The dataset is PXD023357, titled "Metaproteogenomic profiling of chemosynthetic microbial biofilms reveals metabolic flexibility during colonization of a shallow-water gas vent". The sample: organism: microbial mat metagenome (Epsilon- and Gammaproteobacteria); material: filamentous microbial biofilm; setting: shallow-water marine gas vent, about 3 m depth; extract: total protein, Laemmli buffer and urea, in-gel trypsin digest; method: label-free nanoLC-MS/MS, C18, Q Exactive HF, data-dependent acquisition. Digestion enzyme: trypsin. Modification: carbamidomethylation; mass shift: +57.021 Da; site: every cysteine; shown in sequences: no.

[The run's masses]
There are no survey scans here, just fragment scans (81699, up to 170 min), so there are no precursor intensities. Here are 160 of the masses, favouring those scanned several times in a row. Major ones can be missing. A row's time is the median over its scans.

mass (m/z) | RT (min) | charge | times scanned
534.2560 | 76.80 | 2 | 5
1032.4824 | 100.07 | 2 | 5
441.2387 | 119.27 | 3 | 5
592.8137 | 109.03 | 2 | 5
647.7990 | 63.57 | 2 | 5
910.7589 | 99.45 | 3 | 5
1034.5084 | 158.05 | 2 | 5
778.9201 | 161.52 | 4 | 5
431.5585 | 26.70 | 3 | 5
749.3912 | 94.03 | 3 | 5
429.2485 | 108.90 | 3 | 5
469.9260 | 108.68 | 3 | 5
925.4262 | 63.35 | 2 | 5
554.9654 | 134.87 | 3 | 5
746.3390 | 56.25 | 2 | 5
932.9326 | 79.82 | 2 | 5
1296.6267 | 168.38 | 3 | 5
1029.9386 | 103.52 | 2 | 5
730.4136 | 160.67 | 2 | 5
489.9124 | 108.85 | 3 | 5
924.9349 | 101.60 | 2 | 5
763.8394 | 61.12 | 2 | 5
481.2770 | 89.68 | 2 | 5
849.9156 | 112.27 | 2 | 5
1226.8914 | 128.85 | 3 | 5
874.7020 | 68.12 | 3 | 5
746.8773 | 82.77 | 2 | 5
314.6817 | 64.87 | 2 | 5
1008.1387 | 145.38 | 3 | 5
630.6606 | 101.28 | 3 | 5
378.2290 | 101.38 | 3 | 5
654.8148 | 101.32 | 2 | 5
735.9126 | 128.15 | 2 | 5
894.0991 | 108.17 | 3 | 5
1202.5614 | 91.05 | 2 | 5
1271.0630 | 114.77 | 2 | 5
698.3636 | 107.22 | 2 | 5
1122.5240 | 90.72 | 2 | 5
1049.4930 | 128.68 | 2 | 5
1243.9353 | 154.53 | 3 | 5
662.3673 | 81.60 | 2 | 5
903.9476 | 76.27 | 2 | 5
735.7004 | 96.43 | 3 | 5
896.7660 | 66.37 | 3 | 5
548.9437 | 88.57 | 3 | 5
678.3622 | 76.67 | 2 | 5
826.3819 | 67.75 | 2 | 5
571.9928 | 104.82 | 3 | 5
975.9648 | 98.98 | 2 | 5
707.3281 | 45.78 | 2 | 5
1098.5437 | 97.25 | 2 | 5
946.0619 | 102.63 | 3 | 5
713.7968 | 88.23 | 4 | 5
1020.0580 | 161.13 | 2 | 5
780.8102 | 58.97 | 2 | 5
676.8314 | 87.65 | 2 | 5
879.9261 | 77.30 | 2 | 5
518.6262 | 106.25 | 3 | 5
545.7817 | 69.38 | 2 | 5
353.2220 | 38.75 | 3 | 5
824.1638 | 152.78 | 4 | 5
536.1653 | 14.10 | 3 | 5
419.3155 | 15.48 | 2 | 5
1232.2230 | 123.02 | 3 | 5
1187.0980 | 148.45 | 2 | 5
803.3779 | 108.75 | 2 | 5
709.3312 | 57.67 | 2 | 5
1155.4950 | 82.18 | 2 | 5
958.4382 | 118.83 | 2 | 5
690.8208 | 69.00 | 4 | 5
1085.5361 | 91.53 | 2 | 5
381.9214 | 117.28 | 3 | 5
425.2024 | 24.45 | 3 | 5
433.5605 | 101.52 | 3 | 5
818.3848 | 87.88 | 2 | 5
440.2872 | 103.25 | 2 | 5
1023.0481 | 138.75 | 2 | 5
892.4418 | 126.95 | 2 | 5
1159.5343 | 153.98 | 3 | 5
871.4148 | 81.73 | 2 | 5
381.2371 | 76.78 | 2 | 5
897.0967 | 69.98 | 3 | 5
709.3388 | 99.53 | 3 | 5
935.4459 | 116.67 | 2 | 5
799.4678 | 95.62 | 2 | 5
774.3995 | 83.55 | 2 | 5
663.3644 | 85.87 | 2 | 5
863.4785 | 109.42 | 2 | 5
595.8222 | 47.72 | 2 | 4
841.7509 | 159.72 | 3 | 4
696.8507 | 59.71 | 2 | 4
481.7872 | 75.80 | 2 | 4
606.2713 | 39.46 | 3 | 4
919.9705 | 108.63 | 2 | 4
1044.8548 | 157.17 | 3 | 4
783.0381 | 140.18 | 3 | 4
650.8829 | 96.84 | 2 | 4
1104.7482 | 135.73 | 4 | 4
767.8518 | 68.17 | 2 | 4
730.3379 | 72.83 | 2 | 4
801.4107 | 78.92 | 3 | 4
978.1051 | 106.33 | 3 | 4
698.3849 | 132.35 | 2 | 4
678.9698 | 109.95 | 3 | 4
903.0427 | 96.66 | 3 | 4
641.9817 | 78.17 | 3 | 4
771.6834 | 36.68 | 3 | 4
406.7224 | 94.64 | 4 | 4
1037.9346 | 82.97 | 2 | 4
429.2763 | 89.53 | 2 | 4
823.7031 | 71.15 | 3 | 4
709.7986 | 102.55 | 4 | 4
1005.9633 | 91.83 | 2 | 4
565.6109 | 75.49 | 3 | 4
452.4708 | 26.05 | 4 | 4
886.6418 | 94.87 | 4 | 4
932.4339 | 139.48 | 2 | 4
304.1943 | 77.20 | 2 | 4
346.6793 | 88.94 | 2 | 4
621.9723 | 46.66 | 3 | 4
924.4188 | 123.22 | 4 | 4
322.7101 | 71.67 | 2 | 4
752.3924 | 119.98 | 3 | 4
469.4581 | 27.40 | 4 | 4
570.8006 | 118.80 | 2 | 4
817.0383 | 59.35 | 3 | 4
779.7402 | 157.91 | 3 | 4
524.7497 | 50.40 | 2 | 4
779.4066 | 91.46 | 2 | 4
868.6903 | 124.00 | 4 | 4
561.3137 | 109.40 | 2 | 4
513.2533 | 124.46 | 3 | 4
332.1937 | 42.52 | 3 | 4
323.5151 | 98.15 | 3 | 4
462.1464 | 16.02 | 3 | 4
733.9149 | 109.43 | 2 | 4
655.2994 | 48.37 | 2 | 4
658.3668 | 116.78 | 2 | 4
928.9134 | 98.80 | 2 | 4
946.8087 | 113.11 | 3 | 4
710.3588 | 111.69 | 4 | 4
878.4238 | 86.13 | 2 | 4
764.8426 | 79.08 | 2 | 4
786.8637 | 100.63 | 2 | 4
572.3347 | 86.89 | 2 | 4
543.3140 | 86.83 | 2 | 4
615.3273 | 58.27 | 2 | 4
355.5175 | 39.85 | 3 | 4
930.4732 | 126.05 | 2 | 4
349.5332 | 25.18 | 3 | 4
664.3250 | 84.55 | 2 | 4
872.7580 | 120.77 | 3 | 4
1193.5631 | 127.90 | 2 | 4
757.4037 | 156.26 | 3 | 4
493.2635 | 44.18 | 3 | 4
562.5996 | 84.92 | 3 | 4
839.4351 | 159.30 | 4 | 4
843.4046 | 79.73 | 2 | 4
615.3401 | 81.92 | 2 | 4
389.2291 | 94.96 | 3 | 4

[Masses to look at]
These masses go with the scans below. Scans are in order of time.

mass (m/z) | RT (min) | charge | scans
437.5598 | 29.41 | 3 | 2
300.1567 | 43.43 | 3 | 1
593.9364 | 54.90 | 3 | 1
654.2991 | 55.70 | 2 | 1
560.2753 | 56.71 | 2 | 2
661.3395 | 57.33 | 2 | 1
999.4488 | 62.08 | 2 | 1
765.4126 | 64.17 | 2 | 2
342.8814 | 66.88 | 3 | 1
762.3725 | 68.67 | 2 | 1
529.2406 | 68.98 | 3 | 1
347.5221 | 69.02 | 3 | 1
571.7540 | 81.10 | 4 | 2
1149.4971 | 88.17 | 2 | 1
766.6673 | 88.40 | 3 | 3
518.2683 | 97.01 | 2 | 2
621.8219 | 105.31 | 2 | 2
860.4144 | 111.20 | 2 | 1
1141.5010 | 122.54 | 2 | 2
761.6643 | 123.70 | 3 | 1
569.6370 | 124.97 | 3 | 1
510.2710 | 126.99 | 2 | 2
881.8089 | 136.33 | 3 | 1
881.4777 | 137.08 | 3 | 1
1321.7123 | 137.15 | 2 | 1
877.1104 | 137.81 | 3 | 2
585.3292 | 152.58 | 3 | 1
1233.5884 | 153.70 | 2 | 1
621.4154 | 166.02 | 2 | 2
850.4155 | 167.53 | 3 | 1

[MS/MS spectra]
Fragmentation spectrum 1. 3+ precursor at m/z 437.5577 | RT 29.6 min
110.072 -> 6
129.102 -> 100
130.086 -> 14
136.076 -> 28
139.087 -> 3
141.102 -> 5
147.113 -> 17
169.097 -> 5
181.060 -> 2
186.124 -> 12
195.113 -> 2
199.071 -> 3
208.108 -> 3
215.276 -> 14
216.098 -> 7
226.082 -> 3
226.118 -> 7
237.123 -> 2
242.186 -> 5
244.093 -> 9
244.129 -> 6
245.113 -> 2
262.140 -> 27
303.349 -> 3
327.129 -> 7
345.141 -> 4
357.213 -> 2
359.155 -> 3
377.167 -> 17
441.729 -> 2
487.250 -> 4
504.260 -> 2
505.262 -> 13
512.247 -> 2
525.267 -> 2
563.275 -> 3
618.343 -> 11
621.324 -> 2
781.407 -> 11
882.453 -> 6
Plausible peptides:
1. GKNETYLKDDK [0.99]
Fragment assignments: 147.113 y1, 262.140 y2, 377.167 y3, 505.262 y4, 618.343 y5, 781.407 y6, 882.453 y7, 441.729 y7^2+, 563.275 y9^2+, 186.124 b2, 525.267 b9^2+, 129.102 y1-18, 130.086 y1-17, 244.129 y2-18, 245.113 y2-17, 359.155 y3-18, 487.250 y4-18, 169.097 b2-17, 512.247 b5-18, 216.098 internal-NE-28, 226.082 internal-NE-18, 242.186 internal-LK, 244.093 internal-NE, 327.129 internal-NET-18, 345.141 internal-NET, 357.213 internal-LKD, 136.076 imm. Y

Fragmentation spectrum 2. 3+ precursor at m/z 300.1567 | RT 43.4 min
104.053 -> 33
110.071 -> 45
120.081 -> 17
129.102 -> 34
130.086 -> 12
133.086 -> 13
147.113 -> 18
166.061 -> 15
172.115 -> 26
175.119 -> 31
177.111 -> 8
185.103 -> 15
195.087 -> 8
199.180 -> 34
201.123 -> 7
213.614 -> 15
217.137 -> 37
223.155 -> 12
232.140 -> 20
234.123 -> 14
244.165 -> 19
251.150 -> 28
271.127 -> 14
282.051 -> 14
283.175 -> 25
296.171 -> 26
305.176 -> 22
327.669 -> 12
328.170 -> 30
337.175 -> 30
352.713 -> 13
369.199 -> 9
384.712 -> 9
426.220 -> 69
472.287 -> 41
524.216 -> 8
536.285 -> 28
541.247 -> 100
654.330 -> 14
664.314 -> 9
Plausible peptides:
1. MLIDGHGR [0.99]
Fragment assignments: 175.119 y1, 232.140 y2, 369.199 y3, 185.103 y3^2+, 426.220 y4, 213.614 y4^2+, 541.247 y5, 271.127 y5^2+, 654.330 y6, 327.669 y6^2+, 524.216 y5-17, 217.137 a2, 195.087 internal-GH, 104.053 imm. M, 110.071 imm. H

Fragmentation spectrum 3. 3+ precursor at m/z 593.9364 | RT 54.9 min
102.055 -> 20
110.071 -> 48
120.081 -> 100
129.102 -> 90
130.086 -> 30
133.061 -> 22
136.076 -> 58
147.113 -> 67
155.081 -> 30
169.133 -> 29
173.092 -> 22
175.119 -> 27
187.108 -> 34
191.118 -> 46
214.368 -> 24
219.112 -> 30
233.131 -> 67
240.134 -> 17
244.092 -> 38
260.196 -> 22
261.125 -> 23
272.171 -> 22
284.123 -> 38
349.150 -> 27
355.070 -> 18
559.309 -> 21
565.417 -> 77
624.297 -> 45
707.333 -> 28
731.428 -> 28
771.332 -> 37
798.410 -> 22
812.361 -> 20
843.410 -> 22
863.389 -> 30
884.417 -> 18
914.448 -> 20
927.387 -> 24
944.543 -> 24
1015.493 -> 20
Plausible peptides:
1. FAESSNETAGEHFTPR [0.90]
Fragment assignments: 175.119 y1, 272.171 y2, 843.410 y7, 914.448 y8, 1015.493 y9, 219.112 b2, 191.118 a2, 102.055 imm. E, 110.071 imm. H, 120.081 imm. F

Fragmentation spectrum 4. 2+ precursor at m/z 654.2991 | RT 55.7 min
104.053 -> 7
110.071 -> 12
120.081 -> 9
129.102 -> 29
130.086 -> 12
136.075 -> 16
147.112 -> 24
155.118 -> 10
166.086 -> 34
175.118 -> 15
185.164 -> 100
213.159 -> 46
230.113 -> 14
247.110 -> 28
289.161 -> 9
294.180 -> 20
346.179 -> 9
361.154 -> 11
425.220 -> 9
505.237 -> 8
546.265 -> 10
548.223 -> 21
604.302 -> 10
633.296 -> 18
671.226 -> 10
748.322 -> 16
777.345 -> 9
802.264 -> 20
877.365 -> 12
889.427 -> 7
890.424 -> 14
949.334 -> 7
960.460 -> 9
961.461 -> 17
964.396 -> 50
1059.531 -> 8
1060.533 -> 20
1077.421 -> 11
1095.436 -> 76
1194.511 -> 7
Plausible peptides:
1. LVMSEDSHDFK [0.99]
Fragment assignments: 147.112 y1, 294.180 y2, 546.265 y4, 633.296 y5, 748.322 y6, 877.365 y7, 964.396 y8, 1095.436 y9, 548.223 y9^2+, 1194.511 y10, 213.159 b2, 129.102 y1-18, 130.086 y1-17, 1077.421 y9-18, 185.164 a2, 104.053 imm. M, 110.071 imm. H, 120.081 imm. F

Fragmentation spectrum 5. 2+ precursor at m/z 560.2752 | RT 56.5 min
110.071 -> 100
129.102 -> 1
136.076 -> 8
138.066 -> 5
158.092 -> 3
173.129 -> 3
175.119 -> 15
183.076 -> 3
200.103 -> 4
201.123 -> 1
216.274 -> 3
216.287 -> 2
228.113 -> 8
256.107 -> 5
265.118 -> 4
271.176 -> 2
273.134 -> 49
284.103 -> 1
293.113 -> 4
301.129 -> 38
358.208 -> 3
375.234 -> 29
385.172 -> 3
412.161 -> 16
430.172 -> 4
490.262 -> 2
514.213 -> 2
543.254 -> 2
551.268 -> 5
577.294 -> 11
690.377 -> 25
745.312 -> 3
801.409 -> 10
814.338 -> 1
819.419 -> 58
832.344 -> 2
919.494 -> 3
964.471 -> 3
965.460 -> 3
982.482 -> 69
Plausible peptides:
1. HYELSDSIR [0.99]
Fragment assignments: 175.119 y1, 375.234 y3, 490.262 y4, 577.294 y5, 690.377 y6, 819.419 y7, 982.482 y8, 301.129 b2, 430.172 b3, 543.254 b4, 745.312 b6, 832.344 b7, 158.092 y1-17, 271.176 y2-17, 358.208 y3-17, 801.409 y7-18, 964.471 y8-18, 965.460 y8-17, 412.161 b3-18, 814.338 b7-18, 273.134 a2, 551.268 precursor-18^2+, 173.129 internal-LS-28, 201.123 internal-LS, 265.118 internal-YE-28, 293.113 internal-YE, 110.071 imm. H, 136.076 imm. Y

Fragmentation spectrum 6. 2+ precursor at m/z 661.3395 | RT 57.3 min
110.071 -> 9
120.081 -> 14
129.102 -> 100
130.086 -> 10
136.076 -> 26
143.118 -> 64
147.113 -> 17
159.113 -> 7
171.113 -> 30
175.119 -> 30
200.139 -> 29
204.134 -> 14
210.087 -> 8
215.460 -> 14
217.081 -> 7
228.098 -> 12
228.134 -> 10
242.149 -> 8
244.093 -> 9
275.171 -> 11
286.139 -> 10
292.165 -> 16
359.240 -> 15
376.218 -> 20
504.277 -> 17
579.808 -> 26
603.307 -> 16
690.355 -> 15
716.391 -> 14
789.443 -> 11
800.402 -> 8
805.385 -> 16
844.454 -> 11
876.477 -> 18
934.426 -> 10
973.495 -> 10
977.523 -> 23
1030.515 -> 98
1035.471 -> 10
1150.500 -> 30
Plausible peptides:
1. YKGEQIEDIAR [0.99]
Fragment assignments: 175.119 y1, 359.240 y3, 603.307 y5, 716.391 y6, 844.454 y7, 973.495 y8, 1030.515 y9, 579.808 y10^2+, 292.165 b2, 136.076 imm. Y

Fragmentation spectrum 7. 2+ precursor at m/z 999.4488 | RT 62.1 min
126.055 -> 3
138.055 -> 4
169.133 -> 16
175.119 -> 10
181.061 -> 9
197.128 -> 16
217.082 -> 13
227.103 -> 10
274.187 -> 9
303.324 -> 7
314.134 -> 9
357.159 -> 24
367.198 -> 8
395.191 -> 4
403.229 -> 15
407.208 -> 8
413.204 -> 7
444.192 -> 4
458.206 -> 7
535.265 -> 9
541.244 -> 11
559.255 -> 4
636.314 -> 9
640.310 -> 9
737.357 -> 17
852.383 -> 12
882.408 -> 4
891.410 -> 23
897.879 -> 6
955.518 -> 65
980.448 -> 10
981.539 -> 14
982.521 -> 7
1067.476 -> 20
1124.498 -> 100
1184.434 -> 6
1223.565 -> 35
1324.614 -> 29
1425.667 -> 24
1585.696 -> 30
Plausible peptides:
1. SEPVCTTVGSQDTTGAMTR [0.99]
Fragment assignments: 175.119 y1, 407.208 y3, 535.265 y5, 636.314 y6, 737.357 y7, 852.383 y8, 980.448 y9, 1067.476 y10, 1124.498 y11, 1223.565 y12, 1324.614 y13, 1425.667 y14, 1585.696 y15, 891.410 y17^2+, 217.082 b2, 314.134 b3, 413.204 b4, 882.408 y17-18^2+, 395.191 b4-18, 169.133 internal-PV-28, 197.128 internal-PV, 227.103 internal-EP, 357.159 internal-PVC, 458.206 internal-PVCT, 559.255 internal-PVCTT

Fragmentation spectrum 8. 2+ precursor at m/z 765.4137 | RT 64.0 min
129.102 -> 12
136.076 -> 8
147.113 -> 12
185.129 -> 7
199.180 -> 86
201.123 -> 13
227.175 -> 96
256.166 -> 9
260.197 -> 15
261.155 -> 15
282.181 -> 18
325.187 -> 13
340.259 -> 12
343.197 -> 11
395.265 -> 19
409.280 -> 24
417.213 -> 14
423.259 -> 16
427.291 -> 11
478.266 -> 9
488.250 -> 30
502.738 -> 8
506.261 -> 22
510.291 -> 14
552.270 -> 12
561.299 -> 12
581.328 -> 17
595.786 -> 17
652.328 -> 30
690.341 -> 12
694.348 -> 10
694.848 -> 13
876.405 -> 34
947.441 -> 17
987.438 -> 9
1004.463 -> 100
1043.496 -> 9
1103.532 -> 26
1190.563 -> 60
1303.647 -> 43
Plausible peptides:
1. IIISVGAGEEGKDNK [0.99]
Fragment assignments: 147.113 y1, 261.155 y2, 561.299 y5, 690.341 y6, 876.405 y8, 947.441 y9, 1004.463 y10, 502.738 y10^2+, 1103.532 y11, 552.270 y11^2+, 1190.563 y12, 595.786 y12^2+, 1303.647 y13, 652.328 y13^2+, 227.175 b2, 340.259 b3, 427.291 b4, 129.102 y1-18, 987.438 y10-17, 409.280 b4-18, 199.180 a2, 201.123 internal-IS

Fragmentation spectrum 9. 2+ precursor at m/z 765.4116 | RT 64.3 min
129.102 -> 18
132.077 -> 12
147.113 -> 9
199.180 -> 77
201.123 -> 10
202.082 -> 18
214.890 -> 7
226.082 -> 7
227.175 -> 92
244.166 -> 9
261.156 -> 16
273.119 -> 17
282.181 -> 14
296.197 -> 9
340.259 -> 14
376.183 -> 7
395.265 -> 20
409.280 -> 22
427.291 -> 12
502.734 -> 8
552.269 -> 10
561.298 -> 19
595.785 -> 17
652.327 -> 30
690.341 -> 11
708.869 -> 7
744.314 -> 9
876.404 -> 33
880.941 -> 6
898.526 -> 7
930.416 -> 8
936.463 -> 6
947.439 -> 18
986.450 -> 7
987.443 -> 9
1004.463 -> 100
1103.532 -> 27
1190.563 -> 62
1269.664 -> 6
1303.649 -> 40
Same precursor as scan 8 and at about the same time. The peaks in common include scan 8's y10, y10^2+, y11, y11^2+, y12, y12^2+, y13 and y13^2+.
Plausible peptides:
1. IIISVGAGEEGKDNK [0.99]
Fragment assignments: 147.113 y1, 261.156 y2, 376.183 y3, 561.298 y5, 690.341 y6, 876.404 y8, 947.439 y9, 1004.463 y10, 502.734 y10^2+, 1103.532 y11, 552.269 y11^2+, 1190.563 y12, 595.785 y12^2+, 1303.649 y13, 652.327 y13^2+, 708.869 y14^2+, 227.175 b2, 340.259 b3, 427.291 b4, 1269.664 b13, 129.102 y1-18, 930.416 y9-17, 986.450 y10-18, 987.443 y10-17, 409.280 b4-18, 199.180 a2, 201.123 internal-IS

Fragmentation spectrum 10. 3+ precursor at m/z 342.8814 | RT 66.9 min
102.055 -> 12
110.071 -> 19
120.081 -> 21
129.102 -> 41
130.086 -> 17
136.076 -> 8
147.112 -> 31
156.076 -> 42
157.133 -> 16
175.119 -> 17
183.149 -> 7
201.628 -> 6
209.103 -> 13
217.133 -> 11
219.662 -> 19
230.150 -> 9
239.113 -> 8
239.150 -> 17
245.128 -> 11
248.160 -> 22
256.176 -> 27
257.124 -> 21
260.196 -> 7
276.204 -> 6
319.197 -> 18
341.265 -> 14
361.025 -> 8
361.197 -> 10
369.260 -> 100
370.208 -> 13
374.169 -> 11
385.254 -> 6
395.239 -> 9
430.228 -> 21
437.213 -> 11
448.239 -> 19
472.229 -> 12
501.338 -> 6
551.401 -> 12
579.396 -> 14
Plausible peptides:
1. VRLPLEATK [0.99]
Fragment assignments: 147.112 y1, 248.160 y2, 319.197 y3, 448.239 y4, 256.176 b2, 369.260 b3, 579.396 b5, 129.102 y1-18, 130.086 y1-17, 230.150 y2-18, 430.228 y4-18, 239.150 b2-17, 120.081 b2-17^2+, 341.265 a3, 551.401 a5, 102.055 imm. E

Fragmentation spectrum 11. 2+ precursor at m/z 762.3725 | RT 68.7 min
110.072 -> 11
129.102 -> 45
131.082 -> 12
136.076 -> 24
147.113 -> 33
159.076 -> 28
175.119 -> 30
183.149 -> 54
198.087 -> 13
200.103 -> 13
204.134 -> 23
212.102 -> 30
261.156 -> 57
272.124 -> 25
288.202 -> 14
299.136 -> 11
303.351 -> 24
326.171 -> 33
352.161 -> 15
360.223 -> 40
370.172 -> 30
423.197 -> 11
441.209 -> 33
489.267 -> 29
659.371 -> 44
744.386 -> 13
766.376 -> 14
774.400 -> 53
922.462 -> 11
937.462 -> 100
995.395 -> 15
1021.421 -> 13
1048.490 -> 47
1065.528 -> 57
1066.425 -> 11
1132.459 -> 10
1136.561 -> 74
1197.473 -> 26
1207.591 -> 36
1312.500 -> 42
Plausible peptides:
1. GTGTAAQYDGLEVGGK [0.99]
Fragment assignments: 147.113 y1, 204.134 y2, 261.156 y3, 360.223 y4, 489.267 y5, 659.371 y7, 774.400 y8, 937.462 y9, 1065.528 y10, 1136.561 y11, 1207.591 y12, 159.076 b2, 129.102 y1-18, 1048.490 y10-17, 198.087 b3-18, 299.136 b4-18, 370.172 b5-18, 441.209 b6-18, 131.082 a2, 200.103 internal-AQ, 136.076 imm. Y

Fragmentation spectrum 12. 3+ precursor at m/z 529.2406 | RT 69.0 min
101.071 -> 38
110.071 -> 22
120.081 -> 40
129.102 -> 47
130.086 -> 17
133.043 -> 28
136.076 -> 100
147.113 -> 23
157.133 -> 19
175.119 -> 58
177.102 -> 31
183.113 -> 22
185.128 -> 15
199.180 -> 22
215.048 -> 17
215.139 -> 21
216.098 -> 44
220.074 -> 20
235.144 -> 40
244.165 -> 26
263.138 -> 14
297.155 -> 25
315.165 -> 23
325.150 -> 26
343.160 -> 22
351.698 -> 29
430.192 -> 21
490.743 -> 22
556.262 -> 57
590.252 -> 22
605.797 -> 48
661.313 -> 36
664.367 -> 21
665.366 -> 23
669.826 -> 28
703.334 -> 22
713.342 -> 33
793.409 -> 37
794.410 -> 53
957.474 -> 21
Plausible peptides:
1. CSQVMYDELERR [0.99]
Fragment assignments: 175.119 y1, 351.698 y5^2+, 490.743 y7^2+, 556.262 y8^2+, 605.797 y9^2+, 669.826 y10^2+, 713.342 y11^2+, 661.313 y10-17^2+, 133.043 a1, 220.074 a2, 297.155 internal-SQV-18, 315.165 internal-SQV, 101.071 imm. Q, 136.076 imm. Y

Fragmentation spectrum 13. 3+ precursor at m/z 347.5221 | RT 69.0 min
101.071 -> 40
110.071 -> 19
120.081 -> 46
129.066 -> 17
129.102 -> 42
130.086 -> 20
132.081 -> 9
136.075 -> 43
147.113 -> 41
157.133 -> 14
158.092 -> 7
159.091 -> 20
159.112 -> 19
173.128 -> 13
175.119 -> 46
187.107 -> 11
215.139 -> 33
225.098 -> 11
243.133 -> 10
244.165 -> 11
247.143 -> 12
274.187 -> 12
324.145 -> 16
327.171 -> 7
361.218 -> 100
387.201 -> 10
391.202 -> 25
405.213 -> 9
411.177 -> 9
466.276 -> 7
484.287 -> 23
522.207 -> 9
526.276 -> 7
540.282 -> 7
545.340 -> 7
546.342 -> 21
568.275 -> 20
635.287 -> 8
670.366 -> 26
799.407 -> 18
Plausible peptides:
1. GALEWHSIK [0.95]
Fragment assignments: 147.113 y1, 484.287 y4, 670.366 y5, 799.407 y6, 129.066 b2, 129.102 y1-18, 130.086 y1-17, 466.276 y4-18, 327.171 y5-17^2+, 391.202 y6-18^2+, 101.071 a2, 411.177 internal-WHS, 110.071 imm. H, 159.091 imm. W

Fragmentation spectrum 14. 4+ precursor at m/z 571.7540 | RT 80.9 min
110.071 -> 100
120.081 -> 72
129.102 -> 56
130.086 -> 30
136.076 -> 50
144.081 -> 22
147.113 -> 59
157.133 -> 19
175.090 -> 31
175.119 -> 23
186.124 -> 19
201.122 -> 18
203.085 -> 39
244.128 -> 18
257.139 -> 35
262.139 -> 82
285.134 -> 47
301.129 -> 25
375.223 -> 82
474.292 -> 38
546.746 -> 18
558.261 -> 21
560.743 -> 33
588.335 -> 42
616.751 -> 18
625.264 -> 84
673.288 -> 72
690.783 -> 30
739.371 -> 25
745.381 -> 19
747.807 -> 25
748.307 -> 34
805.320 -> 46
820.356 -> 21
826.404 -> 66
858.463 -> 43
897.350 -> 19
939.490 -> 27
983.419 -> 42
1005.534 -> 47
Plausible peptides:
1. TREGNDFYYEMEESGVLDK selected as M+2 [0.90]
Fragment assignments: 147.113 y1, 262.139 y2, 375.223 y3, 474.292 y4, 558.261 b5, 673.288 b6, 820.356 b7, 983.419 b8, 129.102 y1-18, 130.086 y1-17, 244.128 y2-18, 120.081 imm. F, 136.076 imm. Y

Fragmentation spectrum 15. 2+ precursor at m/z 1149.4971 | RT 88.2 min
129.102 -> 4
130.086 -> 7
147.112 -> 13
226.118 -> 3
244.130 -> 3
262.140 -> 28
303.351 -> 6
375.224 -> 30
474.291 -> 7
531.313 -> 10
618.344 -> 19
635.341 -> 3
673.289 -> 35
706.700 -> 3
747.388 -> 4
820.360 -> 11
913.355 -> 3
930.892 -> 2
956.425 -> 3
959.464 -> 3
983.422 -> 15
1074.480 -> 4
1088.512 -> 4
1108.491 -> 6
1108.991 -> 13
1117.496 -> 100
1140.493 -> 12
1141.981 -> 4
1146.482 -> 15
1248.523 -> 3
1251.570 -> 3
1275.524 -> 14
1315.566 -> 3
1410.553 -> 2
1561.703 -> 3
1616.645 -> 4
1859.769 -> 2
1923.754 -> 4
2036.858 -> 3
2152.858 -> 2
Plausible peptides:
1. TREGNDFYYEM(ox)EESGVLDK [0.99]
Fragment assignments: 147.112 y1, 262.140 y2, 375.224 y3, 474.291 y4, 531.313 y5, 618.344 y6, 747.388 y7, 1315.566 y11, 673.289 b6, 820.360 b7, 983.422 b8, 1146.482 b9, 1275.524 b10, 1923.754 b16, 2036.858 b17, 129.102 y1-18, 130.086 y1-17, 244.130 y2-18, 959.464 y9-64, 1088.512 y10-64, 1251.570 y11-64, 1561.703 y13-64, 1616.645 b13-64, 1859.769 b16-64, 1117.496 precursor-64^2+, 1140.493 precursor-18^2+

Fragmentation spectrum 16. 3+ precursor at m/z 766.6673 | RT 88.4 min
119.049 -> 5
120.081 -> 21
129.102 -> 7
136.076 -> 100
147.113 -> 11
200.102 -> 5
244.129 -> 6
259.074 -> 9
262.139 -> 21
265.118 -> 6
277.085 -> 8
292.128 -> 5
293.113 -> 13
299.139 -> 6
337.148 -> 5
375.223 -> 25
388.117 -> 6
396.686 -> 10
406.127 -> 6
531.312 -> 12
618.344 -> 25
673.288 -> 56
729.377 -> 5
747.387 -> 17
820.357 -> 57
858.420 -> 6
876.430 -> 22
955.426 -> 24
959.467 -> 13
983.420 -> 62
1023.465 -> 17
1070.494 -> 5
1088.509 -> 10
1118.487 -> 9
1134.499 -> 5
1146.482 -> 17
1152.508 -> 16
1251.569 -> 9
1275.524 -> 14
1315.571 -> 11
Same neutral mass as scan 15, in a different charge state and at about the same time. The peaks in common include that scan's b10, y1, y2, y3, y5, y6, y7 and y11.
Plausible peptides:
1. TREGNDFYYEM(ox)EESGVLDK [0.99]
Fragment assignments: 147.113 y1, 262.139 y2, 375.223 y3, 531.312 y5, 618.344 y6, 747.387 y7, 876.430 y8, 1023.465 y9, 1152.508 y10, 1315.571 y11, 673.288 b6, 337.148 b6^2+, 820.357 b7, 983.420 b8, 1146.482 b9, 1275.524 b10, 129.102 y1-18, 244.129 y2-18, 729.377 y7-18, 858.420 y8-18, 959.467 y9-64, 1088.509 y10-64, 1134.499 y10-18, 1251.569 y11-64, 955.426 a8, 1118.487 a9, 259.074 internal-EM(ox)-18, 265.118 internal-YE-28, 277.085 internal-EM(ox), 293.113 internal-YE, 388.117 internal-EM(ox)E-18, 406.127 internal-EM(ox)E, 120.081 imm. F, 136.076 imm. Y

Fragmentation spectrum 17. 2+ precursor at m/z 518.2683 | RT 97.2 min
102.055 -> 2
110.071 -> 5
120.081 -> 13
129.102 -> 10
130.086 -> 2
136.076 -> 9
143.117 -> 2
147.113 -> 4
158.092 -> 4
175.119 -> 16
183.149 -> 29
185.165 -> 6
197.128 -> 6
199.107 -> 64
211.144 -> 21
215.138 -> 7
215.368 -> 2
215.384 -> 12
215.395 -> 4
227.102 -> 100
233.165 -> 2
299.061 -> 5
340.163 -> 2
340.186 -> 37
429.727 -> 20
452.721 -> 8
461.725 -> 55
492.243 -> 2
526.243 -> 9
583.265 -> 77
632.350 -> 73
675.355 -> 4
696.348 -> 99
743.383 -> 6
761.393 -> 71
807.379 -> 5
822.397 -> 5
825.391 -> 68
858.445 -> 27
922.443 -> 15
Plausible peptides:
1. LPELGGM(ox)FR [0.99]
Fragment assignments: 175.119 y1, 526.243 y4, 583.265 y5, 696.348 y6, 825.391 y7, 922.443 y8, 461.725 y8^2+, 211.144 b2, 340.186 b3, 158.092 y1-17, 632.350 y6-64, 340.163 y6-17^2+, 761.393 y7-64, 807.379 y7-18, 858.445 y8-64, 429.727 y8-64^2+, 452.721 y8-18^2+, 183.149 a2, 199.107 internal-PE-28, 227.102 internal-PE, 102.055 imm. E, 120.081 imm. F

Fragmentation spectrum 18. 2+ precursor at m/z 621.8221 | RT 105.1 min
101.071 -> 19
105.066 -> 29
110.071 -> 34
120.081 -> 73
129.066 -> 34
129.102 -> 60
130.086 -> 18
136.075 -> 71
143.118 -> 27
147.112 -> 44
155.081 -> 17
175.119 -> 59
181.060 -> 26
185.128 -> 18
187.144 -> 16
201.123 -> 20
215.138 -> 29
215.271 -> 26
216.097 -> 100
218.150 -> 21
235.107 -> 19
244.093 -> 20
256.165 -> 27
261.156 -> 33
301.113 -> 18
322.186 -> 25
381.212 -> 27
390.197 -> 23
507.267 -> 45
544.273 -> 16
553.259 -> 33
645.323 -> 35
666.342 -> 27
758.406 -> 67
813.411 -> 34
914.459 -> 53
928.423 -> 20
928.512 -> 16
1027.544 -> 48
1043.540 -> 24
Plausible peptides:
1. AGADGILTYYAK [0.80]
2. AGGDAILTYYAK [0.15]
More than one peptide fits the precursor and some of the fragments.
Fragment assignments for the leading candidate: 147.112 y1, 218.150 y2, 381.212 y3, 544.273 y4, 645.323 y5, 758.406 y6, 928.512 y8, 1043.540 y9, 129.066 b2, 129.102 y1-18, 130.086 y1-17, 201.123 y2-17, 101.071 a2, 244.093 internal-GAD, 301.113 internal-GADG, 136.075 imm. Y

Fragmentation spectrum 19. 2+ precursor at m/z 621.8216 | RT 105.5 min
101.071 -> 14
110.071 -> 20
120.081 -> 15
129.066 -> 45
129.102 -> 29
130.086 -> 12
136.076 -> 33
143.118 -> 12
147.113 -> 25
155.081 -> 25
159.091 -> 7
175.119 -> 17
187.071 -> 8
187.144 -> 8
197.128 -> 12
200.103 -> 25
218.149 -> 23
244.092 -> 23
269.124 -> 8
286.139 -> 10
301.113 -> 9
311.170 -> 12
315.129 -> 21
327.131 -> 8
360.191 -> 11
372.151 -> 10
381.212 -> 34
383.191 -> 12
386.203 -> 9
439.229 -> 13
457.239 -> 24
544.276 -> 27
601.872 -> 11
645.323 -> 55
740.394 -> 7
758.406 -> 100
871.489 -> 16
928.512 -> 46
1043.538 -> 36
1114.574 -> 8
Plausible peptides:
1. AGADGILTYYAK [0.99]
Fragment assignments: 147.113 y1, 218.149 y2, 381.212 y3, 544.276 y4, 645.323 y5, 758.406 y6, 871.489 y7, 928.512 y8, 1043.538 y9, 1114.574 y10, 129.066 b2, 200.103 b3, 315.129 b4, 372.151 b5, 129.102 y1-18, 130.086 y1-17, 740.394 y6-18, 101.071 a2, 187.071 internal-AD, 244.092 internal-GAD, 286.139 internal-DGI, 301.113 internal-GADG, 327.131 internal-YY, 136.076 imm. Y

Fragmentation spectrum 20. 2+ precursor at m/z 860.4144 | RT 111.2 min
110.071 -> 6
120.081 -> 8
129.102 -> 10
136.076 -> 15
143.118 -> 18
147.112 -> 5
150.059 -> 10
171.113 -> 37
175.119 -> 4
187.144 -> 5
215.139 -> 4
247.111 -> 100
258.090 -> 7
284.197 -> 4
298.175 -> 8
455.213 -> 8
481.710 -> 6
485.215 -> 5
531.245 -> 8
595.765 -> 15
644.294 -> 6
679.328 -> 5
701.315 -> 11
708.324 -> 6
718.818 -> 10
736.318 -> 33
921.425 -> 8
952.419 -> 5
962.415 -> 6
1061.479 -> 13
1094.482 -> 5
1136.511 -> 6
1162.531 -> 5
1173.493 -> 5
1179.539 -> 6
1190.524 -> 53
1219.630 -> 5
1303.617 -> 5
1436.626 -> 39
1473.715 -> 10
Plausible peptides:
1. AVIPCNINHPEVEPM [0.99]
Fragment assignments: 150.059 y1, 247.111 y2, 701.315 y6, 952.419 y8, 1179.539 y10, 1436.626 y12, 718.818 y12^2+, 171.113 b2, 284.197 b3, 1473.715 b13, 143.118 a2, 258.090 internal-PC, 455.213 internal-PEVE, 485.215 internal-IPCN, 736.318 internal-PCNINH, 110.071 imm. H

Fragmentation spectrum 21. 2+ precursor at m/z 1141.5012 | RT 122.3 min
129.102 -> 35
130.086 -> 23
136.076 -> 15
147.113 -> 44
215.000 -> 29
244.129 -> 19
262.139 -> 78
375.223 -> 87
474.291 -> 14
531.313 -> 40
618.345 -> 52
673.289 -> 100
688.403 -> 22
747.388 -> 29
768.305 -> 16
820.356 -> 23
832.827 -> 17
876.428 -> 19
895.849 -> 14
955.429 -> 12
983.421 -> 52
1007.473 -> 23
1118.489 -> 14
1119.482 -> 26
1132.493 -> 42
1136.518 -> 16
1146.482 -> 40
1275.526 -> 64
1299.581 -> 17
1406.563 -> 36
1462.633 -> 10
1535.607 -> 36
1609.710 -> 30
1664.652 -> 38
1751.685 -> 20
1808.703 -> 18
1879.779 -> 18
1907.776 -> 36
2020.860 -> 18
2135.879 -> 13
Compared with scan 15, the neutral mass is about 15.99 Da lighter. The peaks in common include scan 15's b10, y1, y2, y3, y4, y5, y6 and y7. Shifted by that mass: scan 15's b16 to 1907.776, b17 to 2020.860, y11 to 1299.581.
Plausible peptides:
1. TREGNDFYYEMEESGVLDK [0.99]
Fragment assignments: 147.113 y1, 262.139 y2, 375.223 y3, 474.291 y4, 531.313 y5, 618.345 y6, 747.388 y7, 876.428 y8, 1007.473 y9, 1136.518 y10, 1299.581 y11, 1462.633 y12, 1609.710 y13, 673.289 b6, 820.356 b7, 983.421 b8, 1146.482 b9, 1275.526 b10, 1406.563 b11, 1535.607 b12, 768.305 b12^2+, 1664.652 b13, 832.827 b13^2+, 1751.685 b14, 1808.703 b15, 1907.776 b16, 2020.860 b17, 2135.879 b18, 129.102 y1-18, 130.086 y1-17, 244.129 y2-18, 1119.482 y10-17, 895.849 b15-18^2+, 955.429 a8, 1118.489 a9, 1879.779 a16, 1132.493 precursor-18^2+, 136.076 imm. Y

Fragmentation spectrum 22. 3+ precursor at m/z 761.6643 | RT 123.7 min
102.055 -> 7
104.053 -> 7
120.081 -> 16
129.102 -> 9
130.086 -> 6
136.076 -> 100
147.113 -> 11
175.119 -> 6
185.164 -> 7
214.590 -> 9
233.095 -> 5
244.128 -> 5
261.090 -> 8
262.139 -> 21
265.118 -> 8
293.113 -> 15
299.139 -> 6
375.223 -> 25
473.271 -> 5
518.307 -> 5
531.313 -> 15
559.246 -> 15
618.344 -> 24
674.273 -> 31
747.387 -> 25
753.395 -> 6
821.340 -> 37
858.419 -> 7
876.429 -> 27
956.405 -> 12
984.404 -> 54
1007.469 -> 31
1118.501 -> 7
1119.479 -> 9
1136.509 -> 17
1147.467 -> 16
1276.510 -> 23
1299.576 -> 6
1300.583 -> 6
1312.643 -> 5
Against scan 21, the neutral mass is about 0.98 Da heavier. Recurring here: that scan's y3, y5, y6, y7, y8, y9, y10 and y11. Moved by the same mass: scan 21's b6 to 674.273, b7 to 821.340, b8 to 984.404, b9 to 1147.467, b10 to 1276.510.
Plausible peptides:
1. TREGN(deam)DFYYEMEESGVLDK [0.95]
Fragment assignments: 147.113 y1, 262.139 y2, 375.223 y3, 531.313 y5, 618.344 y6, 747.387 y7, 876.429 y8, 1007.469 y9, 1136.509 y10, 1299.576 y11, 559.246 b5, 674.273 b6, 821.340 b7, 984.404 b8, 1147.467 b9, 1276.510 b10, 129.102 y1-18, 130.086 y1-17, 244.128 y2-18, 858.419 y8-18, 1118.501 y10-18, 1119.479 y10-17, 956.405 a8, 233.095 internal-EM-28, 261.090 internal-EM, 265.118 internal-YE-28, 293.113 internal-YE, 102.055 imm. E, 104.053 imm. M, 120.081 imm. F, 136.076 imm. Y, 1300.583 y11 13C

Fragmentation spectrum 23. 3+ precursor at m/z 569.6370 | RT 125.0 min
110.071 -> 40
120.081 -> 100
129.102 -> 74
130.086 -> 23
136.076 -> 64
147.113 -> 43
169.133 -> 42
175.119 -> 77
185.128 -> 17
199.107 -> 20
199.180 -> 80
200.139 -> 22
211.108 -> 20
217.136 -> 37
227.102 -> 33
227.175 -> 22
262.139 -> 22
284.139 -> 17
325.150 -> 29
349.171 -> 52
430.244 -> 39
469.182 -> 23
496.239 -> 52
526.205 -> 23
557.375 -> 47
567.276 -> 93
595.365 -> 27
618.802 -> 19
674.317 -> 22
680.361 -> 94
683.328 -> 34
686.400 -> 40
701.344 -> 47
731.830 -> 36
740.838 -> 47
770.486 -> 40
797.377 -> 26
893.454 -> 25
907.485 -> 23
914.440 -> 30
Plausible peptides:
1. GKDVETAVNILAFSDK [0.99]
Fragment assignments: 147.113 y1, 262.139 y2, 349.171 y3, 496.239 y4, 567.276 y5, 284.139 y5^2+, 680.361 y6, 907.485 y8, 701.344 b7, 129.102 y1-18, 130.086 y1-17, 683.328 b7-18, 120.081 imm. F

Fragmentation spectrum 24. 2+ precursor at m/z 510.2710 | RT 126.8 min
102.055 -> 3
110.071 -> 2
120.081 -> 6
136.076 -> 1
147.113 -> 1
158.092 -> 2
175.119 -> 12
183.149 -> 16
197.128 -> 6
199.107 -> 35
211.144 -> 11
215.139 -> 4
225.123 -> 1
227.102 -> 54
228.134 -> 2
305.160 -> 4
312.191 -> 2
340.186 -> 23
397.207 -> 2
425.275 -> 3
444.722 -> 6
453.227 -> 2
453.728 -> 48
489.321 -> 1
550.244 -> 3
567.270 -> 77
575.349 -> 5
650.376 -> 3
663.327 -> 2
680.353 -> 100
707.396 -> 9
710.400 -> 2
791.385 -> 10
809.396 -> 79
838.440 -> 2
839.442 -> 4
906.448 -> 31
Against scan 17, this peptide measures about 15.99 Da lighter. Shared peaks include that scan's b2, b3 and y1. Shifted by that mass, divided by the ion's charge: scan 17's y5 to 567.270, y6 to 680.353, y7 to 809.396, y8 to 906.448, y8^2+ to 453.728.
Plausible peptides:
1. LPELGGMFR [0.99]
Fragment assignments: 175.119 y1, 453.227 y3, 567.270 y5, 680.353 y6, 809.396 y7, 906.448 y8, 453.728 y8^2+, 211.144 b2, 340.186 b3, 158.092 y1-17, 305.160 y2-17, 550.244 y5-17, 663.327 y6-17, 791.385 y7-18, 444.722 y8-18^2+, 183.149 a2, 312.191 a3, 199.107 internal-PE-28, 227.102 internal-PE, 228.134 internal-LGG, 397.207 internal-PELG, 102.055 imm. E, 120.081 imm. F

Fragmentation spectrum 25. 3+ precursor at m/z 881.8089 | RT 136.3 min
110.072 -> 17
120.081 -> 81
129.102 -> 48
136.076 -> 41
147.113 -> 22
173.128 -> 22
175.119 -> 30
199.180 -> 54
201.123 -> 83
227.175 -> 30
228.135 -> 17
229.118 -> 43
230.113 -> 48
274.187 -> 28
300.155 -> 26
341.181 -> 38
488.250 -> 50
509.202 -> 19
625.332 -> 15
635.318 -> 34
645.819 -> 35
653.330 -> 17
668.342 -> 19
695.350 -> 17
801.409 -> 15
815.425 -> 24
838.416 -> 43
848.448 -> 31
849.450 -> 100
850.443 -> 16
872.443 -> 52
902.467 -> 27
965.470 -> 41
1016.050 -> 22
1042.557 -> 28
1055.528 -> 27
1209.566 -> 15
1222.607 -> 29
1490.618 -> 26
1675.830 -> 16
Plausible peptides:
1. DIANSILIKPN(deam)QIGTVSETMQTIR [0.60]
2. DIANSILIKPNQ(deam)IGTVSETMQTIR [0.25]
Localization is not certain.
Fragment assignments for the leading candidate: 175.119 y1, 965.470 y8, 1222.607 y11, 1675.830 y15, 838.416 y15^2+, 902.467 y16^2+, 229.118 b2, 300.155 b3, 1055.528 b20-17^2+, 201.123 a2, 341.181 internal-KPN(deam)

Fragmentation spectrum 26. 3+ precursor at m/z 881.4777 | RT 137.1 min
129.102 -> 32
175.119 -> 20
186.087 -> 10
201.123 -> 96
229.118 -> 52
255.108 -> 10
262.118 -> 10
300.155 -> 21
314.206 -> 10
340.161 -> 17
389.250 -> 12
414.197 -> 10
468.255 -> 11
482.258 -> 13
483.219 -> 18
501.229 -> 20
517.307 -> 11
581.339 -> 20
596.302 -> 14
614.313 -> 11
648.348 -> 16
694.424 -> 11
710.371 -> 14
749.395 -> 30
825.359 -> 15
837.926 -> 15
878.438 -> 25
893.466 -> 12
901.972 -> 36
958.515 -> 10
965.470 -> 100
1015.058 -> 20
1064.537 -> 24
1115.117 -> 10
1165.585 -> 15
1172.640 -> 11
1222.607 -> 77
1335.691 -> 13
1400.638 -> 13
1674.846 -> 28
Plausible peptides:
1. DIANSILIKPNQIGTVSETMQTIR [0.99]
Fragment assignments: 175.119 y1, 389.250 y3, 517.307 y4, 648.348 y5, 749.395 y6, 878.438 y7, 965.470 y8, 1064.537 y9, 1165.585 y10, 1222.607 y11, 1335.691 y12, 1674.846 y15, 837.926 y15^2+, 901.972 y16^2+, 958.515 y17^2+, 1015.058 y18^2+, 1115.117 y20^2+, 229.118 b2, 300.155 b3, 414.197 b4, 501.229 b5, 614.313 b6, 893.466 y16-17^2+, 483.219 b5-18, 596.302 b6-18, 710.371 b7-17, 581.339 b11-18^2+, 201.123 a2, 186.087 internal-AN, 314.206 internal-SIL, 340.161 internal-PNQ, 468.255 internal-KPNQ

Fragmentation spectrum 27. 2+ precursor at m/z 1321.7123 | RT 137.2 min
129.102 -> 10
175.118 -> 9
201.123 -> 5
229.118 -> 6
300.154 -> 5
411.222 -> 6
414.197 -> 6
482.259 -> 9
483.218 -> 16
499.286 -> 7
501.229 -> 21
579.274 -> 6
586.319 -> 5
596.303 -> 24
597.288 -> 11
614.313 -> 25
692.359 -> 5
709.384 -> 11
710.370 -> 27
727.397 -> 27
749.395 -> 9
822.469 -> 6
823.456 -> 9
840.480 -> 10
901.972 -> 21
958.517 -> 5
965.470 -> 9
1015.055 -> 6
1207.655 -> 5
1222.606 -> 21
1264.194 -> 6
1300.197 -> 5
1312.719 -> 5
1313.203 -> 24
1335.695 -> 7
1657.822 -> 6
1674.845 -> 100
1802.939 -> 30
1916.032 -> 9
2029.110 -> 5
The same neutral mass as scan 26, at another charge and at about the same time. Recurring here: that scan's y6, y8, y11, y12, y15, y16^2+, y17^2+ and y18^2+.
Plausible peptides:
1. DIANSILIKPNQIGTVSETMQTIR [0.99]
Fragment assignments: 175.118 y1, 749.395 y6, 965.470 y8, 1222.606 y11, 1335.695 y12, 1674.845 y15, 1802.939 y16, 901.972 y16^2+, 1916.032 y17, 958.517 y17^2+, 2029.110 y18, 1015.055 y18^2+, 1207.655 y22^2+, 1264.194 y23^2+, 229.118 b2, 300.154 b3, 414.197 b4, 501.229 b5, 614.313 b6, 727.397 b7, 840.480 b8, 1657.822 y15-17, 483.218 b5-18, 596.303 b6-18, 597.288 b6-17, 709.384 b7-18, 710.370 b7-17, 822.469 b8-18, 823.456 b8-17, 201.123 a2, 586.319 a6, 1313.203 precursor-17^2+

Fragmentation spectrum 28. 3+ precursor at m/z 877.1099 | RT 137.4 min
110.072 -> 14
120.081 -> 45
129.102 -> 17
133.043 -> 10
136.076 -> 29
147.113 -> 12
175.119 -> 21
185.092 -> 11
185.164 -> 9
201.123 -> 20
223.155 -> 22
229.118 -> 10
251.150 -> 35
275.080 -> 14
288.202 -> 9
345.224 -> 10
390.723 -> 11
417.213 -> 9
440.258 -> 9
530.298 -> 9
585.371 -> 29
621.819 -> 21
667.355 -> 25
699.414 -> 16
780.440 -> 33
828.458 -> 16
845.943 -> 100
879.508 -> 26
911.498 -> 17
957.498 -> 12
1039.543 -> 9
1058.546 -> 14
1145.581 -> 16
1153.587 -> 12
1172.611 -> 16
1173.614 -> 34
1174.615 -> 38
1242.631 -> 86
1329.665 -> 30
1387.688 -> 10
Plausible peptides:
1. HLPTAFIVCNFSPSTEENPSLLR [0.99]
Fragment assignments: 175.119 y1, 288.202 y2, 585.371 y5, 699.414 y6, 828.458 y7, 957.498 y8, 1058.546 y9, 1145.581 y10, 1242.631 y11, 621.819 y11^2+, 1329.665 y12, 251.150 b2, 667.355 b6, 780.440 b7, 390.723 b7^2+, 879.508 b8, 440.258 b8^2+, 1039.543 b9, 1153.587 b10, 1387.688 b12, 223.155 a2, 185.092 internal-SP, 201.123 internal-SL, 275.080 internal-CN, 417.213 internal-PTAF, 530.298 internal-PTAFI, 110.072 imm. H, 120.081 imm. F, 133.043 imm. C(cam)

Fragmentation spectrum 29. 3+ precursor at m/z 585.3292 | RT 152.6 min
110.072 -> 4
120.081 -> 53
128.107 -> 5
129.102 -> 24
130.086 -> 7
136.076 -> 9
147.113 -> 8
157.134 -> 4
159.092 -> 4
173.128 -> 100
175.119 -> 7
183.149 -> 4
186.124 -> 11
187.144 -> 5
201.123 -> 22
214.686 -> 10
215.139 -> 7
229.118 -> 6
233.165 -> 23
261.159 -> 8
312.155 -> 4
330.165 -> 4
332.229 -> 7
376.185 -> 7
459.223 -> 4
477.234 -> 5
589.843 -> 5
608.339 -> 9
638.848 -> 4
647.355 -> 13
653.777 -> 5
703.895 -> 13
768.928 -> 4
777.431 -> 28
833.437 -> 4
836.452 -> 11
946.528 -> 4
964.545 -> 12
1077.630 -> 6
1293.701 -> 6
Plausible peptides:
1. SLFLDTLKDIFEGKK [0.99]
Fragment assignments: 147.113 y1, 332.229 y3, 608.339 y5, 836.452 y7, 964.545 y8, 1077.630 y9, 589.843 y10^2+, 703.895 y12^2+, 777.431 y13^2+, 201.123 b2, 1293.701 b11, 647.355 b11^2+, 129.102 y1-18, 130.086 y1-17, 946.528 y8-18, 638.848 b11-17^2+, 173.128 a2, 186.124 internal-GK, 187.144 internal-TL-28, 215.139 internal-TL, 229.118 internal-LD, 233.165 internal-LF-28, 261.159 internal-LF, 312.155 internal-LDT-18, 330.165 internal-LDT, 376.185 internal-FLD, 477.234 internal-FLDT, 120.081 imm. F

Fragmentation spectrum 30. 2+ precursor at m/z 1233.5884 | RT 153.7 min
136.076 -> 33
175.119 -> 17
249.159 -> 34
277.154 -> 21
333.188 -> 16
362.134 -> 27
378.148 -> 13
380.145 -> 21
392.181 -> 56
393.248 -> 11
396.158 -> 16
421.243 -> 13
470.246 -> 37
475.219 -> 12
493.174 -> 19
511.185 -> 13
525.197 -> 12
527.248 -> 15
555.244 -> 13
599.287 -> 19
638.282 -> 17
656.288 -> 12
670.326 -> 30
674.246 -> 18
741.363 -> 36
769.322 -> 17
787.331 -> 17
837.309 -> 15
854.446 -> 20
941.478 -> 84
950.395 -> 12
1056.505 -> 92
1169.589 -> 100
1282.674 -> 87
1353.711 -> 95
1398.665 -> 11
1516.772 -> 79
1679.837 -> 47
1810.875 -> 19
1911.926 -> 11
Plausible peptides:
1. YIDYTMYYALLDSLAAEHSAR [0.99]
Fragment assignments: 175.119 y1, 333.188 y3, 470.246 y4, 599.287 y5, 670.326 y6, 741.363 y7, 854.446 y8, 941.478 y9, 1056.505 y10, 1169.589 y11, 1282.674 y12, 1353.711 y13, 1516.772 y14, 1679.837 y15, 1810.875 y16, 1911.926 y17, 277.154 b2, 392.181 b3, 555.244 b4, 656.288 b5, 787.331 b6, 950.395 b7, 638.282 b5-18, 769.322 b6-18, 249.159 a2, 527.248 a4, 362.134 internal-DYT-18, 378.148 internal-YTM-18, 380.145 internal-DYT, 396.158 internal-YTM, 511.185 internal-DYTM, 136.076 imm. Y

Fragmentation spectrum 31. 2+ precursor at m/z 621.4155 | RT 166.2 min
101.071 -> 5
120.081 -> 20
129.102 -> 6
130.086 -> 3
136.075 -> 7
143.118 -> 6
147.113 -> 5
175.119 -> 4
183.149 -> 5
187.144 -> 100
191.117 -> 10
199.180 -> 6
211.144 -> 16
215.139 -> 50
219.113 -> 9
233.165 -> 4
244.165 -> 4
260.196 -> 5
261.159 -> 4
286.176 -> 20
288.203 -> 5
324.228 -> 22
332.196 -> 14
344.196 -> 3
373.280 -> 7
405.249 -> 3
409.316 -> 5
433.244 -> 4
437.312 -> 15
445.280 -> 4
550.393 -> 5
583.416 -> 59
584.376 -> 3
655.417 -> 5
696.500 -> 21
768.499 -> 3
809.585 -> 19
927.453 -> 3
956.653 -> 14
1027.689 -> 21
Plausible peptides:
1. TLAFLLPLILK [0.99]
Fragment assignments: 147.113 y1, 260.196 y2, 373.280 y3, 583.416 y5, 696.500 y6, 809.585 y7, 956.653 y8, 1027.689 y9, 215.139 b2, 286.176 b3, 433.244 b4, 129.102 y1-18, 130.086 y1-17, 187.144 a2, 405.249 a4, 183.149 internal-LP-28, 191.117 internal-AF-28, 211.144 internal-LP, 219.113 internal-AF, 233.165 internal-FL-28, 261.159 internal-FL, 324.228 internal-LLP, 332.196 internal-LAF, 437.312 internal-LLPL, 445.280 internal-LAFL, 120.081 imm. F

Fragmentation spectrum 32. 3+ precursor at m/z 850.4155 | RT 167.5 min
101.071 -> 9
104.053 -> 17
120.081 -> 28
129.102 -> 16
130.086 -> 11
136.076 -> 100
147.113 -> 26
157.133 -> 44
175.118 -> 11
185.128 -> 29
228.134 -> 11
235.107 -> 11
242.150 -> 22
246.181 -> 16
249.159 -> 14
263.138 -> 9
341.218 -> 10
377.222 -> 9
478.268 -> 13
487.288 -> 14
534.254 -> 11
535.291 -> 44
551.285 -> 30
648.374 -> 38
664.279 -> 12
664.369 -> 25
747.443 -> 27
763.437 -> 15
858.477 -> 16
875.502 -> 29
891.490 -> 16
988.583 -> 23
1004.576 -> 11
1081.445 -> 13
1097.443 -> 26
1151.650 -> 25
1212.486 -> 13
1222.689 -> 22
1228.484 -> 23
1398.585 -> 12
Plausible peptides:
1. AIEGYTEM(ox)DAMVAYLQVLGTMVK [0.75]
2. AIEGYTEMDAM(ox)VAYLQVLGTMVK [0.25]
Localization is not certain.
Fragment assignments for the leading candidate: 147.113 y1, 246.181 y2, 377.222 y3, 478.268 y4, 535.291 y5, 648.374 y6, 747.443 y7, 875.502 y8, 988.583 y9, 1151.650 y10, 1222.689 y11, 185.128 b2, 534.254 b5, 1097.443 b10, 1228.484 b11, 1398.585 b13, 129.102 y1-18, 130.086 y1-17, 858.477 y8-17, 157.133 a2, 228.134 internal-QV, 235.107 internal-AY, 242.150 internal-LQ, 341.218 internal-LQV, 101.071 imm. Q, 104.053 imm. M, 136.076 imm. Y

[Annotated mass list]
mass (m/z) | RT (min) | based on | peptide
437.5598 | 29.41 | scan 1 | GKNETYLKDDK
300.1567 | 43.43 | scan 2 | MLIDGHGR
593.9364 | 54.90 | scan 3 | FAESSNETAGEHFTPR
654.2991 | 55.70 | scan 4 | LVMSEDSHDFK
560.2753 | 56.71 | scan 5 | HYELSDSIR
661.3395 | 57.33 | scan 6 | YKGEQIEDIAR
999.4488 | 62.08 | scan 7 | SEPVCTTVGSQDTTGAMTR
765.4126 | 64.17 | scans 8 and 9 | IIISVGAGEEGKDNK
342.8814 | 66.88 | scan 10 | VRLPLEATK
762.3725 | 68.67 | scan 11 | GTGTAAQYDGLEVGGK
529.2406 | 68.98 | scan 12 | CSQVMYDELERR
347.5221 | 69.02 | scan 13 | GALEWHSIK
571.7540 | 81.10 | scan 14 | TREGNDFYYEMEESGVLDK selected as M+2
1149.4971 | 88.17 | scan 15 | TREGNDFYYEM(ox)EESGVLDK
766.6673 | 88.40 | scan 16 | TREGNDFYYEM(ox)EESGVLDK
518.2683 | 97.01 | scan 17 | LPELGGM(ox)FR
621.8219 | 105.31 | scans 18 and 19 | AGADGILTYYAK
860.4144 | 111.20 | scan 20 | AVIPCNINHPEVEPM
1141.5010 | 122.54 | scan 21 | TREGNDFYYEMEESGVLDK
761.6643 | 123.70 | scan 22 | TREGN(deam)DFYYEMEESGVLDK
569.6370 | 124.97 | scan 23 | GKDVETAVNILAFSDK
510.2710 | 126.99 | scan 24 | LPELGGMFR
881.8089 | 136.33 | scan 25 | DIANSILIKPN(deam)QIGTVSETMQTIR (site uncertain)
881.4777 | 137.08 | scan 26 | DIANSILIKPNQIGTVSETMQTIR
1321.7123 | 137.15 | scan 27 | DIANSILIKPNQIGTVSETMQTIR
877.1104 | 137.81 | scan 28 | HLPTAFIVCNFSPSTEENPSLLR
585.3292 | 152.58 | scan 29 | SLFLDTLKDIFEGKK
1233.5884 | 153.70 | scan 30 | YIDYTMYYALLDSLAAEHSAR
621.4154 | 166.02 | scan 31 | TLAFLLPLILK
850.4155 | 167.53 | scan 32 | AIEGYTEM(ox)DAMVAYLQVLGTMVK (site uncertain)